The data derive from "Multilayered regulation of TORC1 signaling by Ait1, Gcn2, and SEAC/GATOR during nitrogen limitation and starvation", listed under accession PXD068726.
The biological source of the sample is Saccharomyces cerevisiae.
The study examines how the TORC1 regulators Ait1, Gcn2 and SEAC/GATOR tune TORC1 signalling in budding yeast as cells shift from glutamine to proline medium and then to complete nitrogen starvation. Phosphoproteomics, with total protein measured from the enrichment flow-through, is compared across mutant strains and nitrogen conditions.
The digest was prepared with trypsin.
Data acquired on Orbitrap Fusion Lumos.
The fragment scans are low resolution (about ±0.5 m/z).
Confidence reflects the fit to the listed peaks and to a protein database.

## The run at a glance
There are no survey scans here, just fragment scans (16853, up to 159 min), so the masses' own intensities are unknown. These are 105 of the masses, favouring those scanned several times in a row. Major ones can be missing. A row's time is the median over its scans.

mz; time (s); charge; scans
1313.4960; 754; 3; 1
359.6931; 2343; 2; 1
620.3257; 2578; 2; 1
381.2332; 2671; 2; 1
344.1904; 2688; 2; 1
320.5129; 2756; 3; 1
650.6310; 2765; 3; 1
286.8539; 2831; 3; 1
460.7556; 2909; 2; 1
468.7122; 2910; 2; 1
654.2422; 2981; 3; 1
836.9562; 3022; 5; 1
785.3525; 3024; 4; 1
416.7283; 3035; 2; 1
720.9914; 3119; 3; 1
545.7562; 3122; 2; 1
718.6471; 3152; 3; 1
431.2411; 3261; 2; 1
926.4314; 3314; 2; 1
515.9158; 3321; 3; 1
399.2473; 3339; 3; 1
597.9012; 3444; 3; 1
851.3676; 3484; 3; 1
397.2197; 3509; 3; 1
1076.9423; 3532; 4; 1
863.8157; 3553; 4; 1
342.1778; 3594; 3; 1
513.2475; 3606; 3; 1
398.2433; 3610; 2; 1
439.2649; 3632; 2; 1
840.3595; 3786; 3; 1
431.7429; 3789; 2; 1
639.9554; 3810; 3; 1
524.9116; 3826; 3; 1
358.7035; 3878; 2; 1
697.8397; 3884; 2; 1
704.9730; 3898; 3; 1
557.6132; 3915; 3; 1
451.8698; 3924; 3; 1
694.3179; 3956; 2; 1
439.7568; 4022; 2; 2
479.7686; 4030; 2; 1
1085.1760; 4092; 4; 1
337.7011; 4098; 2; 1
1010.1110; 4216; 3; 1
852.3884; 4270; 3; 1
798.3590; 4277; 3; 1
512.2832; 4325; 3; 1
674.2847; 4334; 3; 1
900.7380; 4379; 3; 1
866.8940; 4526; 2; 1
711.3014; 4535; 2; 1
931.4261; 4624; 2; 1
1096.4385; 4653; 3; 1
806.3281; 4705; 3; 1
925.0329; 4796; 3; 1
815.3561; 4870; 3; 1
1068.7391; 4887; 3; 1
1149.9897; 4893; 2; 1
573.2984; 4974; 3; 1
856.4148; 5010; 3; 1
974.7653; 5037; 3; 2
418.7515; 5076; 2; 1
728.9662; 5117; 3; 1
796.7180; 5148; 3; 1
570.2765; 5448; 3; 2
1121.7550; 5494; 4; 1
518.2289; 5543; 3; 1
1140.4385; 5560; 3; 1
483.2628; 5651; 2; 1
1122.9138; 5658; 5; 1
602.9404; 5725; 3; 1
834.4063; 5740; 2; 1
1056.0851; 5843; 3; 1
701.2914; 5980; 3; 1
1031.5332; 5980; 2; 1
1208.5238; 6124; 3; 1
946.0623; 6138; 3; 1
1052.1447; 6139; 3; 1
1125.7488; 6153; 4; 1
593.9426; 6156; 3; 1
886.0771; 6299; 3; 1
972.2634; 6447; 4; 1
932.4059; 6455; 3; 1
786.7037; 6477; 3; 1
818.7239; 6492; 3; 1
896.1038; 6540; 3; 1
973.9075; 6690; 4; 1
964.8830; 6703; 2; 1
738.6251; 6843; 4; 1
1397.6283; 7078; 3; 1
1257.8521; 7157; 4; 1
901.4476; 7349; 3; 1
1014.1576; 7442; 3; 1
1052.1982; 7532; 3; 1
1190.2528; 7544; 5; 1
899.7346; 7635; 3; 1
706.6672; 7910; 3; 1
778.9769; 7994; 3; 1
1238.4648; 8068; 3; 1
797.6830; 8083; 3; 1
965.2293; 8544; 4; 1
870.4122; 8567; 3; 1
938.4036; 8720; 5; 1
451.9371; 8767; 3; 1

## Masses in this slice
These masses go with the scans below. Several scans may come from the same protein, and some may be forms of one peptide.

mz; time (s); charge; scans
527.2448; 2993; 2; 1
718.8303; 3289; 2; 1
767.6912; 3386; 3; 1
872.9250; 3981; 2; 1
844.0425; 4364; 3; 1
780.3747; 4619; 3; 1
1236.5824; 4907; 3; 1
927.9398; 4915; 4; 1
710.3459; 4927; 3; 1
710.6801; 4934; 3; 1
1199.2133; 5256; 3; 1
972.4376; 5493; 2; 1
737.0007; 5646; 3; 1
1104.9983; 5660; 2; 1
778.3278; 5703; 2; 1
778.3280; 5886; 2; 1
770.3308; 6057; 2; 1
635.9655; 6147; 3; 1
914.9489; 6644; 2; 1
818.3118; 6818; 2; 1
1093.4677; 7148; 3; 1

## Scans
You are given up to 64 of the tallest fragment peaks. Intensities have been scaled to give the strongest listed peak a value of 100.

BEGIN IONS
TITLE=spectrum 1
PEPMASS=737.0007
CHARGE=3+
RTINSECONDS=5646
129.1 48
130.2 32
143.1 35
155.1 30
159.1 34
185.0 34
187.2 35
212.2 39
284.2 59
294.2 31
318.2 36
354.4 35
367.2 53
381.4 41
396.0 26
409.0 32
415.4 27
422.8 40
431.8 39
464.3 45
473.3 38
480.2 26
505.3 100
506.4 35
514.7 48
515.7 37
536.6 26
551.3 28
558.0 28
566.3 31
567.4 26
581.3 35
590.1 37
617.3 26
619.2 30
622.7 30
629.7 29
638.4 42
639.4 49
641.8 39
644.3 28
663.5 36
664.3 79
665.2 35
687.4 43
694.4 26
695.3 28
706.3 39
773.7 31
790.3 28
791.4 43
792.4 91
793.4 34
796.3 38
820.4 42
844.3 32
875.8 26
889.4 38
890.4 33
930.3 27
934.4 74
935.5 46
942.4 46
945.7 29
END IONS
Best match: RGST(+79.97)IS(+79.97)PTTTINNSNPNFK
Confidence: very low
Alternatives: RGS(+79.97)TIS(+79.97)PTTTINNSNPNFK - very low; RGSTIS(+79.97)PTT(+79.97)TINNSNPNFK - very low; RGSTIS(+79.97)PTTT(+79.97)INNSNPNFK - very low
These differ only in where the modification sits.
Protein: Zinc finger protein MSN4 (MSN4, P33749), if the peptide is right
Fragment ions, taking the likeliest candidate:
294.2 y2
505.3 y4
619.2 y5
706.3 y6
820.4 y7
934.4 y8
638.4 b11^2
695.3 b12^2
796.3 b14^2
664.3 b6-H3PO4
431.8 b8-H3PO4^2
129.1 a1 or y1-H2O
629.7 b11-H2O^2 or b11-NH3^2
506.4 y4 M+1
665.2 b6-H3PO4 M+1
935.5 y8 M+1

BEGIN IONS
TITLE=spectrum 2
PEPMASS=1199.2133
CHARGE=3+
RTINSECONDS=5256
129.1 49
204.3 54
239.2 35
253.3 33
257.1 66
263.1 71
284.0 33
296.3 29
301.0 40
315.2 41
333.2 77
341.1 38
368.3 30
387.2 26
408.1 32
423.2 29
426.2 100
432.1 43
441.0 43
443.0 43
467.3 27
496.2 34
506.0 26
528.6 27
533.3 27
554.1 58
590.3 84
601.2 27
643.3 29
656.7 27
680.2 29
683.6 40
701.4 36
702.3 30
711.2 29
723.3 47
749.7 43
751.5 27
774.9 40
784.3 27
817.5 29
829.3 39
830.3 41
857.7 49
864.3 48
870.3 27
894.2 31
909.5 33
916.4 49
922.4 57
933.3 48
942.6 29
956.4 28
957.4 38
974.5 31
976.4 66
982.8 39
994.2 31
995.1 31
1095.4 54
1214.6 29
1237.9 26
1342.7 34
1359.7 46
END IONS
Best match: M(+15.99)DYQPSQQPDSLQNQGFQQQQEQQQGTVEGK
Confidence: fairly high
Protein: SNF1 protein kinase subunit beta-3 (GAL83, Q04739)
Fragment ions:
204.3 y2
333.2 y3
432.1 y4
533.3 y5
590.3 y6
974.5 y9
1359.7 y12
680.2 y12^2
1095.4 y19^2
263.1 b2
426.2 b3
554.1 b4
994.2 b8
129.1 y1-H2O
956.4 y9-H2O
1214.6 y11-NH3
1237.9 b21-H2O^2

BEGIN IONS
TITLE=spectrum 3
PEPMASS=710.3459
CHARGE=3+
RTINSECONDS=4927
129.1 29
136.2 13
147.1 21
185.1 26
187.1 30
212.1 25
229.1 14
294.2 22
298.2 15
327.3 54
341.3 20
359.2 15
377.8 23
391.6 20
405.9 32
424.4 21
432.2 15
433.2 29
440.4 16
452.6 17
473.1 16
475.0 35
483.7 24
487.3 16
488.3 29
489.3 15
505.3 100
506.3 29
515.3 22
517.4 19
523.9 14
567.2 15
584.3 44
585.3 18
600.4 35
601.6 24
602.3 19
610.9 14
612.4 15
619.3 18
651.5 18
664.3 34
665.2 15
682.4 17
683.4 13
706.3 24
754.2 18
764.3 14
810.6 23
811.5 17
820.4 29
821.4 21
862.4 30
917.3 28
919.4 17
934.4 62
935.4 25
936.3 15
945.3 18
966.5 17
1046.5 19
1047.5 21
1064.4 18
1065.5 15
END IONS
Best match: RGSTIS(+79.97)PTTTINNSNPNFK
Confidence: medium
Alternatives: RGSTISPT(+79.97)TTINNSNPNFK - very low; RGS(+79.97)TISPTTTINNSNPNFK - very low; RGST(+79.97)ISPTTTINNSNPNFK - very low
These differ only in where the modification sits.
Protein: Zinc finger protein MSN4 (MSN4, P33749)
Fragment ions, taking the likeliest candidate:
147.1 y1
294.2 y2
505.3 y4
619.3 y5
706.3 y6
820.4 y7
934.4 y8
1047.5 y9
515.3 b5
682.4 b6
488.3 y4-NH3
602.3 y5-NH3
584.3 b6-H3PO4
664.3 b6-H2O
341.3 b7-H3PO4^2
862.4 b8-H2O
1064.4 b10-H2O
129.1 a1 or y1-H2O
487.3 a5 or y4-H2O
506.3 y4 M+1
585.3 b6-H3PO4 M+1
935.4 y8 M+1
1065.5 b10-H2O M+1

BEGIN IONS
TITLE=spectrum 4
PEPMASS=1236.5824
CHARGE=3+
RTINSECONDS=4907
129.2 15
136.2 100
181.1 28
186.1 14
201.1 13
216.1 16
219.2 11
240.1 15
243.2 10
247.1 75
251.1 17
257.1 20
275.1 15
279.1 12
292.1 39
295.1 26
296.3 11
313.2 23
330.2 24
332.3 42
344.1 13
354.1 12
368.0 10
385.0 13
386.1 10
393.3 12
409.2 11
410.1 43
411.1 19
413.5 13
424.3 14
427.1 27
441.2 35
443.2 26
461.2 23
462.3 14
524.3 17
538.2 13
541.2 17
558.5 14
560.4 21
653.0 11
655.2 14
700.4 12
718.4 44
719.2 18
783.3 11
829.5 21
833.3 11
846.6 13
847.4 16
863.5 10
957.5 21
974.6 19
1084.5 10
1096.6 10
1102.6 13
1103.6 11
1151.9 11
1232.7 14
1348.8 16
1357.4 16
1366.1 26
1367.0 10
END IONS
Best match: MDYQPSQQPDSLQNQGFQQQQEQQQGTVEGKK
Confidence: fairly high
Protein: SNF1 protein kinase subunit beta-3 (GAL83, Q04739)
Fragment ions:
275.1 y2
332.3 y3
461.2 y4
560.4 y5
718.4 y7
846.6 y8
974.6 y9
1102.6 y10
1366.1 y24^2
247.1 b2
410.1 b3
538.2 b4
700.4 y7-H2O
829.5 y8-NH3
957.5 y9-NH3
833.3 b7-NH3
219.2 a2
136.2 Imm-Y
719.2 y7 M+1
1103.6 y10 M+1

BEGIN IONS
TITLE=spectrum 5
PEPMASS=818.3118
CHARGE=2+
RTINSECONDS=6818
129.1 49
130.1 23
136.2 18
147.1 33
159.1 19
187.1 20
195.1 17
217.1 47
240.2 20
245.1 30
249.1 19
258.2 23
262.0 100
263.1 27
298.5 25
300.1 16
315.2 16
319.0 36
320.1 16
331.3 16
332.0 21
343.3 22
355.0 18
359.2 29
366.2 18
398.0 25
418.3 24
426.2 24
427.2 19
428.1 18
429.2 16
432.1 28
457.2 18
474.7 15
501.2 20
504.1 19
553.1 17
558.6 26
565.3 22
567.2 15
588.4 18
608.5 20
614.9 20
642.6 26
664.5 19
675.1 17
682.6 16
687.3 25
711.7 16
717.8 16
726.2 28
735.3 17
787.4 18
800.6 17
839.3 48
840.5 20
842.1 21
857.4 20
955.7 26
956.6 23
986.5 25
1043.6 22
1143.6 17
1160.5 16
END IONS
Best match: M(+15.99)NSSFLS(+79.97)SSS(+79.97)IGDK
Confidence: very low
Alternatives: M(+15.99)NSSFLS(+79.97)SS(+79.97)SIGDK - very low; M(+15.99)NS(+79.97)SFLSSSS(+79.97)IGDK - very low; M(+15.99)NSSFLS(+79.97)S(+79.97)SSIGDK - very low
These differ only in where the modification sits.
Protein: Uncharacterized transporter YBR287W (YBR287W, P38355), if the peptide is right
Fragment ions, taking the likeliest candidate:
147.1 y1
319.0 y3
432.1 y4
129.1 y1-H2O
501.2 y5-H3PO4
332.0 b3-NH3
245.1 b2-NH3 or y2-NH3
262.0 y2 or b2

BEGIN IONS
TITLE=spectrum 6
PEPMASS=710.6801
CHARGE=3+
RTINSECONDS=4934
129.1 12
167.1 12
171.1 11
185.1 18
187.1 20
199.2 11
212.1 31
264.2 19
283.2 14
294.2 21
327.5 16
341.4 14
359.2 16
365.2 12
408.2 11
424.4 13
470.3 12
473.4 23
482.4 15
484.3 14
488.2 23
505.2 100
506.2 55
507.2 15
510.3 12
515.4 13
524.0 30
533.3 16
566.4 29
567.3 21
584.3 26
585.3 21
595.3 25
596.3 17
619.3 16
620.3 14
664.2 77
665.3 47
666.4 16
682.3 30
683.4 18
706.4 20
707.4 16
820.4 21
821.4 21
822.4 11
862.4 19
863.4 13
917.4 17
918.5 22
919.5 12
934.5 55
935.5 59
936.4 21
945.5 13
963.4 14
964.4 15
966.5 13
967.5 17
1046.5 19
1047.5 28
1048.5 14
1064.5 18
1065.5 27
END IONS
Best match: RGS(+79.97)TISPTTTINNSNPNFK at M+1
Confidence: low
Alternatives: RGSTIS(+79.97)PTTTINNSNPNFK at M+1 - very low; RGST(+79.97)ISPTTTINNSNPNFK at M+1 - very low
These differ only in where the modification sits.
Protein: Zinc finger protein MSN4 (MSN4, P33749)
Fragment ions, taking the likeliest candidate:
294.2 y2
408.2 y3
505.2 y4
619.3 y5
706.4 y6
820.4 y7
934.5 y8
1047.5 y9
595.3 b5
682.3 b6
918.5 b17^2
488.2 y4-NH3
917.4 y8-NH3
283.2 b3-H3PO4
584.3 b6-H3PO4
664.2 b6-H2O
862.4 b8-H2O
963.4 b9-H2O
1064.5 b10-H2O
129.1 a1 or y1-H2O
1048.5 y9 M+1

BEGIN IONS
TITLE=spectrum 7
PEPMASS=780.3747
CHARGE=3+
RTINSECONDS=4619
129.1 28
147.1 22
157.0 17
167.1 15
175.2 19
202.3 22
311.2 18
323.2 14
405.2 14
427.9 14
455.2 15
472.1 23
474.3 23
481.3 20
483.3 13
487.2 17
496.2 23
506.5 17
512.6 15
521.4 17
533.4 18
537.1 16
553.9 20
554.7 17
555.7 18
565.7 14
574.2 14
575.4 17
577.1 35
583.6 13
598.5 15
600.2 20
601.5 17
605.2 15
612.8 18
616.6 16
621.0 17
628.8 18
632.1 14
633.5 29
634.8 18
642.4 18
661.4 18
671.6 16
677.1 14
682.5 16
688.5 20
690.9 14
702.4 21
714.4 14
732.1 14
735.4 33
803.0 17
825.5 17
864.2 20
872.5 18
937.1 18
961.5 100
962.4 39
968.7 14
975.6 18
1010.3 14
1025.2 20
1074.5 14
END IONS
Best match: NSSNS(+79.97)KPTQQIIPEGTATTER
Confidence: low
Alternatives: NSS(+79.97)NSKPTQQIIPEGTATTER - very low; NS(+79.97)SNSKPTQQIIPEGTATTER - very low; NSSNSKPT(+79.97)QQIIPEGTATTER - very low
These differ only in where the modification sits.
Protein: Zinc finger protein MSN4 (MSN4, P33749)
Fragment ions, taking the likeliest candidate:
175.2 y1
405.2 y3
735.4 y7
864.2 y8
961.5 y9
1074.5 y10
633.5 b11^2
803.0 b14^2
600.2 b6-H3PO4
202.3 b2 or b4^2
577.1 b10^2 or y5
962.4 y9 M+1

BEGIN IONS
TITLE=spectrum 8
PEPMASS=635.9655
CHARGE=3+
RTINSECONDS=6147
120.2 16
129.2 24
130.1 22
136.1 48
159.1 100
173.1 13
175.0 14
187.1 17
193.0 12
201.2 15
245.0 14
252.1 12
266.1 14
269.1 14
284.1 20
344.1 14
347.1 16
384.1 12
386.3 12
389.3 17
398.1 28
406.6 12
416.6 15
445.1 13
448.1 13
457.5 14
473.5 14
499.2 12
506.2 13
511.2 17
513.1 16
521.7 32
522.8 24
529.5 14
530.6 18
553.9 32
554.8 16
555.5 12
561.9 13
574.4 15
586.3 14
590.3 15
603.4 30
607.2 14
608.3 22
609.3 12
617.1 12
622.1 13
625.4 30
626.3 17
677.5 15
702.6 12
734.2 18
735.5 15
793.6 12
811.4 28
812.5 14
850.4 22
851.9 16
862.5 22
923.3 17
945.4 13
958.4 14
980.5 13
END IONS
Best match: NS(+79.97)ISHSIEFWNLNHK
Confidence: low
Alternatives: NSIS(+79.97)HSIEFWNLNHK - very low; NSISHS(+79.97)IEFWNLNHK - very low
These differ only in where the modification sits.
Protein: Zinc finger protein MSN4 (MSN4, P33749)
Fragment ions, taking the likeliest candidate:
284.1 y2
398.1 y3
511.2 y4
625.4 y5
811.4 y6
958.4 y7
384.1 b4-H3PO4
608.3 b6-H3PO4 or y5-NH3
603.4 p-H3PO4^3
159.1 Imm-W
812.5 y6 M+1

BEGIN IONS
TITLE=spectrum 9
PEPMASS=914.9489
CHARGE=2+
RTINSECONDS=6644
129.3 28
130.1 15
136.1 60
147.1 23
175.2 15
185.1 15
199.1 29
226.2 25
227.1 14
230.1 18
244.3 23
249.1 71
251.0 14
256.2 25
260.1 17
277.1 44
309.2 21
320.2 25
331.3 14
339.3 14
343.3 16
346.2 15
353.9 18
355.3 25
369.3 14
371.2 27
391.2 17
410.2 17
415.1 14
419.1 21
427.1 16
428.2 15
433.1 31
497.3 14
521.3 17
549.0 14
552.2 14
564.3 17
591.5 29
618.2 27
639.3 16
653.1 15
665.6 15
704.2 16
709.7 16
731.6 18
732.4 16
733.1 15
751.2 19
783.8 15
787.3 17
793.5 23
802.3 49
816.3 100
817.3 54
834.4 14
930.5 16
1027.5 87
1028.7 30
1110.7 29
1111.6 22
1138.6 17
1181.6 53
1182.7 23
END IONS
Best match: IYSSVAT(+79.97)PQALNDELK
Confidence: fairly high
Alternatives: IYS(+79.97)SVATPQALNDELK - very low; IYSS(+79.97)VATPQALNDELK - very low
These differ only in where the modification sits.
Protein: Zinc finger protein MSN4 (MSN4, P33749)
Fragment ions, taking the likeliest candidate:
147.1 y1
260.1 y2
618.2 y5
930.5 y8
1027.5 y9
277.1 b2
802.3 b7
371.2 y3-H2O
1181.6 y11-H3PO4
346.2 b3-H2O
433.1 b4-H2O
249.1 a2
136.1 Imm-Y
1028.7 y9 M+1
1182.7 y11-H3PO4 M+1

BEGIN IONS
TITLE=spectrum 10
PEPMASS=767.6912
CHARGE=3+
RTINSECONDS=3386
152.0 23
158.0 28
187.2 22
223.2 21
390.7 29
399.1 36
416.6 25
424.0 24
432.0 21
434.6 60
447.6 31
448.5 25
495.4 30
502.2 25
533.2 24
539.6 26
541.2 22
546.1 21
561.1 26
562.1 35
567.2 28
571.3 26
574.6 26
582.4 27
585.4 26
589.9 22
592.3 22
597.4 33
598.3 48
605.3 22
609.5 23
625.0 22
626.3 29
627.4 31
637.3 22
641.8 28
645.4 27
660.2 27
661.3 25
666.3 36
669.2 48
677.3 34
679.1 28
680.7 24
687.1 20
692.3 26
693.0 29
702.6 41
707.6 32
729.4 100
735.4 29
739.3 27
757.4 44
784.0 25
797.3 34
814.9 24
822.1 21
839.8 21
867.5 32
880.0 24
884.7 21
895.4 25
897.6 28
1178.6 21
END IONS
Best match: RKS(+79.97)SSVT(+79.97)LSPTISHNNNNGK
Confidence: very low
Alternatives: RKSS(+79.97)SVT(+79.97)LSPTISHNNNNGK - very low; RKSSSVT(+79.97)LS(+79.97)PTISHNNNNGK - very low; RKS(+79.97)SSVTLS(+79.97)PTISHNNNNGK - very low
These differ only in where the modification sits.
Protein: Zinc finger protein MSN4 (MSN4, P33749), if the peptide is right
Fragment ions, taking the likeliest candidate:
432.0 y4
546.1 y5
660.2 y6
797.3 y7
598.3 y11^2
641.8 y12^2
626.3 b5
627.4 b6-H3PO4
399.1 y7^2 or y11^3
735.4 p-H3PO4^3

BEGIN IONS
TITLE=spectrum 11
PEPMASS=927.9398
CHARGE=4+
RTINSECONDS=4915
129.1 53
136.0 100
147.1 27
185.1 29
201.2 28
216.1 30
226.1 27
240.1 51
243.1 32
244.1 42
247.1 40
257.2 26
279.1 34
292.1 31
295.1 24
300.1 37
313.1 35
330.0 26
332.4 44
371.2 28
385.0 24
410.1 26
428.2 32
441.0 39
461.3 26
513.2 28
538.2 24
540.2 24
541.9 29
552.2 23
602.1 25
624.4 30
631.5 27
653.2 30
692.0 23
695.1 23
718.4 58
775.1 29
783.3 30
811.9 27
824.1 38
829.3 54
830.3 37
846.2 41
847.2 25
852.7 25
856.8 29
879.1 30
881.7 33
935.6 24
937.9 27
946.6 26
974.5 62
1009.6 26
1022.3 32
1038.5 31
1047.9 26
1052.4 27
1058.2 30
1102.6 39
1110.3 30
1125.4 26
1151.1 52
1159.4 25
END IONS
Best match: MDYQPSQQPDSLQNQGFQQQQEQQQGTVEGKK at M+1
Confidence: fairly high
Protein: SNF1 protein kinase subunit beta-3 (GAL83, Q04739)
Fragment ions:
147.1 y1
332.4 y3
461.3 y4
718.4 y7
974.5 y9
1102.6 y10
1038.5 y18^2
247.1 b2
410.1 b3
538.2 b4
129.1 y1-H2O
257.2 y2-H2O
136.0 Imm-Y

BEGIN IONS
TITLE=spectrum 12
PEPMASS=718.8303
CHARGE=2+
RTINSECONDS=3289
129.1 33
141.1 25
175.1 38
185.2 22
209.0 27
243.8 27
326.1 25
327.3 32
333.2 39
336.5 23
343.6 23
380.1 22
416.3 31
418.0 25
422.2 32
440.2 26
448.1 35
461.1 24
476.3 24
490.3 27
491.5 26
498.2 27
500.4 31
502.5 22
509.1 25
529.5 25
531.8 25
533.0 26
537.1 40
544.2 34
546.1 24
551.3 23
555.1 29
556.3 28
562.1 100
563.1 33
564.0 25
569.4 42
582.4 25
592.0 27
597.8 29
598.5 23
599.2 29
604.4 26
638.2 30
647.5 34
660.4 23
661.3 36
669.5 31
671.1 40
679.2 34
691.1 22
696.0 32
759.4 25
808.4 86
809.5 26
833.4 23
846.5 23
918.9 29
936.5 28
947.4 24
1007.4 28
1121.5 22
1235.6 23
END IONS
Best match: NSNNAQFVNDGEK
Confidence: high
Protein: Zinc finger protein MSN4 (MSN4, P33749)
Fragment ions:
333.2 y3
448.1 y4
562.1 y5
661.3 y6
808.4 y7
936.5 y8
1007.4 y9
1121.5 y10
1235.6 y11
129.1 y1-H2O
185.2 b2-NH3
759.4 b7-NH3
563.1 y5 M+1
809.5 y7 M+1

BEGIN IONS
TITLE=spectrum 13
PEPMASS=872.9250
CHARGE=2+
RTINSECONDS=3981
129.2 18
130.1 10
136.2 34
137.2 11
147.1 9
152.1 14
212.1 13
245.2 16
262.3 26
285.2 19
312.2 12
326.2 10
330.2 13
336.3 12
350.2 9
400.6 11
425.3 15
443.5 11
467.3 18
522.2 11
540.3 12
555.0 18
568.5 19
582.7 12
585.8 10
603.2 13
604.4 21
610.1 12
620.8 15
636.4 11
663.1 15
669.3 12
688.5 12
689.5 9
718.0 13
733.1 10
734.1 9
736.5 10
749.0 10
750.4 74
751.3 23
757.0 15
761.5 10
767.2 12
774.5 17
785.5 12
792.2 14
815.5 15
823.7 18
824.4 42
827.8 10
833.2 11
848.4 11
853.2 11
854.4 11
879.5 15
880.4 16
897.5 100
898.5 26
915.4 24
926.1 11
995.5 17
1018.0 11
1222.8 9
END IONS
Best match: RKS(+79.97)ITTIDPNNYDK
Confidence: low
Alternatives: RKSIT(+79.97)TIDPNNYDK - very low; RKSITT(+79.97)IDPNNYDK - very low
These differ only in where the modification sits.
Protein: Zinc finger protein MSN4 (MSN4, P33749)
Fragment ions, taking the likeliest candidate:
147.1 y1
262.3 y2
425.3 y3
750.4 y6
540.3 y9^2
285.2 b2
880.4 b7
995.5 b8
245.2 y2-NH3
848.4 y7-NH3
467.3 b4-H3PO4
669.3 b6-H3PO4
897.5 b8-H3PO4
555.0 b10-H3PO4^2
129.2 a1 or y1-H2O
824.4 p-H3PO4^2
136.2 Imm-Y
751.3 y6 M+1
898.5 b8-H3PO4 M+1

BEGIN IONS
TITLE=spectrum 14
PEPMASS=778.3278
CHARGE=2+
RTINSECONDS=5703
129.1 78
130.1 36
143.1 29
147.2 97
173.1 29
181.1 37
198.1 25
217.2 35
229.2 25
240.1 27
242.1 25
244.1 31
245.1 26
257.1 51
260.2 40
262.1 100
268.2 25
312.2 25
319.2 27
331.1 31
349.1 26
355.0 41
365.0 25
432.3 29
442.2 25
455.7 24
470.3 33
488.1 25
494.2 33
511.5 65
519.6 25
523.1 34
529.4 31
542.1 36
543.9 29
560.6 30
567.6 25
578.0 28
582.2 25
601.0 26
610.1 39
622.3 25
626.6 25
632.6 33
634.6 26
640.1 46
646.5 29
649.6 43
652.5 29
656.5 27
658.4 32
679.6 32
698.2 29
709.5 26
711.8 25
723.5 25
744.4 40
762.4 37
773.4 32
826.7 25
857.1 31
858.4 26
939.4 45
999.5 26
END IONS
Best match: M(+15.99)NSSFLSS(+79.97)SSIGDK
Confidence: very low
Alternatives: M(+15.99)NSSFLSSS(+79.97)SIGDK - very low; M(+15.99)NSSFLSSSS(+79.97)IGDK - very low; M(+15.99)NSSFLS(+79.97)SSSIGDK - very low
These differ only in where the modification sits.
Protein: Uncharacterized transporter YBR287W (YBR287W, P38355)
Fragment ions, taking the likeliest candidate:
147.2 y1
319.2 y3
432.3 y4
773.4 y7
349.1 b3
129.1 y1-H2O
762.4 y8-H3PO4
331.1 b3-H2O
939.4 b9-H3PO4
262.1 y2 or b2

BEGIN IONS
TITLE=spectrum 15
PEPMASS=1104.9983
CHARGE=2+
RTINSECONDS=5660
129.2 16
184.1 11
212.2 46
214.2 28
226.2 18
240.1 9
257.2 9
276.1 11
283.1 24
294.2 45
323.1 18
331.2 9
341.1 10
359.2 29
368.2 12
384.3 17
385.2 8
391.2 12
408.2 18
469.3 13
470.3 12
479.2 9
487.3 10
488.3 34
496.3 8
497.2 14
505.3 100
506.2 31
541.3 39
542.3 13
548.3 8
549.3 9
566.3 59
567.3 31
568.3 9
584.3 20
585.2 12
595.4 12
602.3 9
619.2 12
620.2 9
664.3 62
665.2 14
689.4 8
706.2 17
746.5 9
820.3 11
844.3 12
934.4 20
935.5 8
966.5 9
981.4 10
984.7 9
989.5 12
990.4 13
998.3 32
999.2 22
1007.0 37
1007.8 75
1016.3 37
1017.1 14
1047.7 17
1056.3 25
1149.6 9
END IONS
Best match: RGS(+79.97)TISPTTT(+79.97)INNSNPNFK
Confidence: very low
Alternatives: RGS(+79.97)TISPT(+79.97)TTINNSNPNFK - very low; RGS(+79.97)TIS(+79.97)PTTTINNSNPNFK - very low; RGST(+79.97)ISPTTT(+79.97)INNSNPNFK - very low
These differ only in where the modification sits.
Protein: Zinc finger protein MSN4 (MSN4, P33749), if the peptide is right
Fragment ions, taking the likeliest candidate:
294.2 y2
408.2 y3
505.3 y4
619.2 y5
706.2 y6
820.3 y7
934.4 y8
998.3 y17^2
214.2 b2
595.4 b5
981.4 b9
276.1 y2-H2O
391.2 y3-NH3
487.3 y4-H2O
488.3 y4-NH3
602.3 y5-NH3
689.4 y6-NH3
566.3 y10-H3PO4^2
283.1 b3-H3PO4
384.3 b4-H3PO4
497.2 b5-H3PO4
584.3 b6-H3PO4
664.3 b6-H2O
129.2 a1 or y1-H2O
1056.3 p-H3PO4^2
506.2 y4 M+1
935.5 y8 M+1

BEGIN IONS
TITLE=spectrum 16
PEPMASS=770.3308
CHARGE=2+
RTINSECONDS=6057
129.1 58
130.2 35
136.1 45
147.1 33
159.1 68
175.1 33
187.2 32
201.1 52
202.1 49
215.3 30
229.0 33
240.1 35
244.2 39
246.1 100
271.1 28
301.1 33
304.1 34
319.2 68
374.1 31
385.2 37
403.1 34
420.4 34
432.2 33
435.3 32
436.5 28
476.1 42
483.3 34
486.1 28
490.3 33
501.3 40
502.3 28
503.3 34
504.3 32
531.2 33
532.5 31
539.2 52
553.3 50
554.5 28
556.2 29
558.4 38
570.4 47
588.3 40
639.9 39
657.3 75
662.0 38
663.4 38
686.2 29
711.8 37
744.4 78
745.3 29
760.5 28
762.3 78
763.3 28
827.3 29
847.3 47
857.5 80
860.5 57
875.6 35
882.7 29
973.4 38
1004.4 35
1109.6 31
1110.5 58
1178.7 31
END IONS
Best match: MNSSFLSSSS(+79.97)IGDK
Confidence: low
Alternatives: MNSSFLSSS(+79.97)SIGDK - very low
These differ only in where the modification sits.
Protein: Uncharacterized transporter YBR287W (YBR287W, P38355)
Fragment ions, taking the likeliest candidate:
147.1 y1
319.2 y3
432.2 y4
686.2 y6
860.5 y8
973.4 y9
246.1 b2
420.4 b4
129.1 y1-H2O
501.3 y5-H3PO4
588.3 y6-H3PO4
875.6 y9-H3PO4
1109.6 y11-H3PO4
403.1 b4-NH3

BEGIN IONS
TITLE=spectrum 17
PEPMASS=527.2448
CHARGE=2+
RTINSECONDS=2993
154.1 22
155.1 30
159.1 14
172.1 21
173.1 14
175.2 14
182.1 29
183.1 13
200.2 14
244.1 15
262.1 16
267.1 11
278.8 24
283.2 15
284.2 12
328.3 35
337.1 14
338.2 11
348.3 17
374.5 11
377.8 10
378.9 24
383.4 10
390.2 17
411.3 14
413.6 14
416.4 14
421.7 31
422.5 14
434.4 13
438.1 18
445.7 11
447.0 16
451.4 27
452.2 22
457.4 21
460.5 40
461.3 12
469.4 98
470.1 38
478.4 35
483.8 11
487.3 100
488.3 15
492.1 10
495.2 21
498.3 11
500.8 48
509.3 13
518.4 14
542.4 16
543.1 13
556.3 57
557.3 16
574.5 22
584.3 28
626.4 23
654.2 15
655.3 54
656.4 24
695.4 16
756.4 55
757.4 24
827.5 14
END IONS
Best match: QATVS(+79.97)PNTR
Confidence: medium
Alternatives: QAT(+79.97)VSPNTR - very low
These differ only in where the modification sits.
Protein: Zinc finger protein MSN4 (MSN4, P33749)
Fragment ions, taking the likeliest candidate:
175.2 y1
390.2 y3
487.3 y4
654.2 y5
200.2 b2
556.3 y5-H3PO4
655.3 y6-H3PO4
756.4 y7-H3PO4
827.5 y8-H3PO4
182.1 b2-H2O
283.2 b3-H2O
172.1 a2
478.4 p-H3PO4^2
518.4 p-H2O^2
488.3 y4 M+1
557.3 y5-H3PO4 M+1
656.4 y6-H3PO4 M+1
757.4 y7-H3PO4 M+1

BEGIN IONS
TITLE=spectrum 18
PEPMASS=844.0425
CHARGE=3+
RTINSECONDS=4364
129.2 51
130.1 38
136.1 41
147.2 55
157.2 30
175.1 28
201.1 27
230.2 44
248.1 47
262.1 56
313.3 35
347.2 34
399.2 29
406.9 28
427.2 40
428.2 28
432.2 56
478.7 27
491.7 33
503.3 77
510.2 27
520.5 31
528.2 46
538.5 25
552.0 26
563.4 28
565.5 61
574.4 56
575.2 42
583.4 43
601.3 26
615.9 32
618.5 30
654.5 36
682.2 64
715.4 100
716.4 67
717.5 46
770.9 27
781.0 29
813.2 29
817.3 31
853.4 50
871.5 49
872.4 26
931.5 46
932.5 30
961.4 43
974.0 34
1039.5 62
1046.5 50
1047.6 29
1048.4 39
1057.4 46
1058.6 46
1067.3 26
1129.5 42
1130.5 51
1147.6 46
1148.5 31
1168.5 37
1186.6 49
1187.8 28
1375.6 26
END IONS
Best match: RIEETSTNDTVEGESS(+79.97)PDAAVSR
Confidence: fairly high
Alternatives: RIEETSTNDTVEGES(+79.97)SPDAAVSR - very low
These differ only in where the modification sits.
Protein: Vacuolar protein sorting-associated protein 72 (VPS72, Q03388)
Fragment ions, taking the likeliest candidate:
175.1 y1
262.1 y2
432.2 y4
503.3 y5
618.5 y6
715.4 y7
399.2 b3
528.2 b4
817.3 b7
931.5 b8
1046.5 b9
1147.6 b10
574.4 b10^2
1375.6 b12
157.2 y1-H2O
871.5 y9-H3PO4
510.2 b4-H2O
129.2 a1
601.3 y6-NH3 or a5
1129.5 b22-H3PO4^2 or b10-H2O
872.4 y9-H3PO4 M+1
932.5 b8 M+1
1047.6 b9 M+1
1148.5 b10 M+1

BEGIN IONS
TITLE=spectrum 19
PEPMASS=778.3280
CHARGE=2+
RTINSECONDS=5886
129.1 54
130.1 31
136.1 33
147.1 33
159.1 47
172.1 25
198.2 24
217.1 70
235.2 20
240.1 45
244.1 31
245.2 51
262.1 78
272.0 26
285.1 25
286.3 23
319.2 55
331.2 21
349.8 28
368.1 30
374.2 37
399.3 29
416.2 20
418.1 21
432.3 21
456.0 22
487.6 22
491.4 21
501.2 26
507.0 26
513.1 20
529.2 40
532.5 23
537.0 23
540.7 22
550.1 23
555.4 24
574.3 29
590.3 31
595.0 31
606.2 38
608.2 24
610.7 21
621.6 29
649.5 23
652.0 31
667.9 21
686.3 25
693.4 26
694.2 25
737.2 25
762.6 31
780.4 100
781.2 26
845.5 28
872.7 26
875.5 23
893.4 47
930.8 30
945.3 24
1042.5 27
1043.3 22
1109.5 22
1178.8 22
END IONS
Best match: M(+15.99)NS(+79.97)SFLSSSSIGDK
Confidence: low
Alternatives: M(+15.99)NSS(+79.97)FLSSSSIGDK - low
These differ only in where the modification sits.
Protein: Uncharacterized transporter YBR287W (YBR287W, P38355)
Fragment ions, taking the likeliest candidate:
147.1 y1
319.2 y3
432.3 y4
606.2 y6
693.4 y7
780.4 y8
893.4 y9
129.1 y1-H2O
501.2 y5-H2O
1109.5 y11-H2O
331.2 b3-H3PO4
418.1 b4-H3PO4
244.1 b2-H2O or y2-H2O
262.1 y2 or b2
781.2 y8 M+1

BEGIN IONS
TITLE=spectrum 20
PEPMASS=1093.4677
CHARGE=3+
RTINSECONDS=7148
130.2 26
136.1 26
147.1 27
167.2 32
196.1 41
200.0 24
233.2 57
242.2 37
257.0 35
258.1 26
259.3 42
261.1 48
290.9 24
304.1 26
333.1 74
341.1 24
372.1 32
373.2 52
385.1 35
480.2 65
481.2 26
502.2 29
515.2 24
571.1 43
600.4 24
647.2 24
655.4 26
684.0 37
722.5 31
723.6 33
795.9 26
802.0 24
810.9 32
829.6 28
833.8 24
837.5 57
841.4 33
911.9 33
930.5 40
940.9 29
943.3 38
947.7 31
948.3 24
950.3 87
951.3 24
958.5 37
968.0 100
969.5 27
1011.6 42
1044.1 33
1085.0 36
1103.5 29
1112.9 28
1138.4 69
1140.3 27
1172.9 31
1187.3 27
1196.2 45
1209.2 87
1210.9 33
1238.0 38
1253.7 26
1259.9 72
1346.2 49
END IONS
Best match: unassigned

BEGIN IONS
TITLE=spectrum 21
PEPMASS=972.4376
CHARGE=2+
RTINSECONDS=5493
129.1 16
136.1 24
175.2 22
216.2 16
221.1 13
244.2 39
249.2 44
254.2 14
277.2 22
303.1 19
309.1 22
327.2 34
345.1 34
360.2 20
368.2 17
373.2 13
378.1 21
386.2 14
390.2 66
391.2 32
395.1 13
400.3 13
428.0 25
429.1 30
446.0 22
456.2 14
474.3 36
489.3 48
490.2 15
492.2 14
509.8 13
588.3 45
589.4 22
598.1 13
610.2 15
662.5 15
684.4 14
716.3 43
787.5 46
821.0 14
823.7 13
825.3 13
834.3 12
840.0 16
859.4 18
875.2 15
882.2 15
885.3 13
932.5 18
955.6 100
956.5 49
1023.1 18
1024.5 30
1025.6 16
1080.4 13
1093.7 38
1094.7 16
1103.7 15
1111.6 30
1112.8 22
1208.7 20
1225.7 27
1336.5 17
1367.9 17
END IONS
Best match: ENTFENSS(+79.97)PAAQVVSQR
Confidence: fairly high
Alternatives: ENTFENS(+79.97)SPAAQVVSQR - very low
These differ only in where the modification sits.
Protein: Vacuolar protein sorting-associated protein 72 (VPS72, Q03388)
Fragment ions, taking the likeliest candidate:
175.2 y1
303.1 y2
390.2 y3
489.3 y4
588.3 y5
716.3 y6
787.5 y7
955.6 y9
662.5 y12^2
244.2 b2
345.1 b3
492.2 b4
373.2 y3-NH3
1024.5 y10-H3PO4
1111.6 y11-H3PO4
1225.7 y12-H3PO4
327.2 b3-H2O
474.3 b4-H2O
216.2 a2
490.2 y4 M+1
589.4 y5 M+1
956.5 y9 M+1
1025.6 y10-H3PO4 M+1
1112.8 y11-H3PO4 M+1

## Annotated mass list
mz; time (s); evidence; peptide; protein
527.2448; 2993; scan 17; QATVS(+79.97)PNTR (site uncertain); MSN4
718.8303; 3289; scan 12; NSNNAQFVNDGEK; MSN4
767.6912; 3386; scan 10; RKS(+79.97)SSVT(+79.97)LSPTISHNNNNGK (only a guess); MSN4, if the peptide is right
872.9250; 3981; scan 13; RKS(+79.97)ITTIDPNNYDK (site uncertain); MSN4
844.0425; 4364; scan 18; RIEETSTNDTVEGESS(+79.97)PDAAVSR (site uncertain); VPS72
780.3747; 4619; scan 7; NSSNS(+79.97)KPTQQIIPEGTATTER (site uncertain); MSN4
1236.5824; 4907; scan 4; MDYQPSQQPDSLQNQGFQQQQEQQQGTVEGKK; GAL83
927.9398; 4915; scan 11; MDYQPSQQPDSLQNQGFQQQQEQQQGTVEGKK at M+1; GAL83
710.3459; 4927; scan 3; RGSTIS(+79.97)PTTTINNSNPNFK (site uncertain); MSN4
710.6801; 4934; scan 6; RGS(+79.97)TISPTTTINNSNPNFK at M+1 (site uncertain); MSN4
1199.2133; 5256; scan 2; M(+15.99)DYQPSQQPDSLQNQGFQQQQEQQQGTVEGK; GAL83
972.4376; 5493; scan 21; ENTFENSS(+79.97)PAAQVVSQR (site uncertain); VPS72
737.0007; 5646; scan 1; RGST(+79.97)IS(+79.97)PTTTINNSNPNFK (only a guess); MSN4, if the peptide is right
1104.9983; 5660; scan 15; RGS(+79.97)TISPTTT(+79.97)INNSNPNFK (only a guess); MSN4, if the peptide is right
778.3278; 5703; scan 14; M(+15.99)NSSFLSS(+79.97)SSIGDK (site uncertain); YBR287W
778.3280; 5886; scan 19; M(+15.99)NS(+79.97)SFLSSSSIGDK (site uncertain); YBR287W
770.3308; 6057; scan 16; MNSSFLSSSS(+79.97)IGDK (site uncertain); YBR287W
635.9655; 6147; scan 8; NS(+79.97)ISHSIEFWNLNHK (site uncertain); MSN4
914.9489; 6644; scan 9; IYSSVAT(+79.97)PQALNDELK (site uncertain); MSN4
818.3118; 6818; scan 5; M(+15.99)NSSFLS(+79.97)SSS(+79.97)IGDK (only a guess); YBR287W, if the peptide is right
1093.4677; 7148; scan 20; no label; -

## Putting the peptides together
- Scans 2, 4 and 11: 2 peptides of SNF1 protein kinase subunit beta-3 (GAL83, Q04739). These scans cover residues 125-156 of its 417 residues.
- Scans 3, 6, 7, 8, 9, 12, 13 and 17: 7 peptides of Zinc finger protein MSN4 (MSN4, P33749). These scans cover residues 109-121, 136-151, 278-332, 519-527 and 556-569 of its 630 residues. Scans 1, 10 and 15 may belong here too.
- Scans 18 and 21: 2 peptides of Vacuolar protein sorting-associated protein 72 (VPS72, Q03388). These scans cover residues 371-393 and 465-481 of its 795 residues.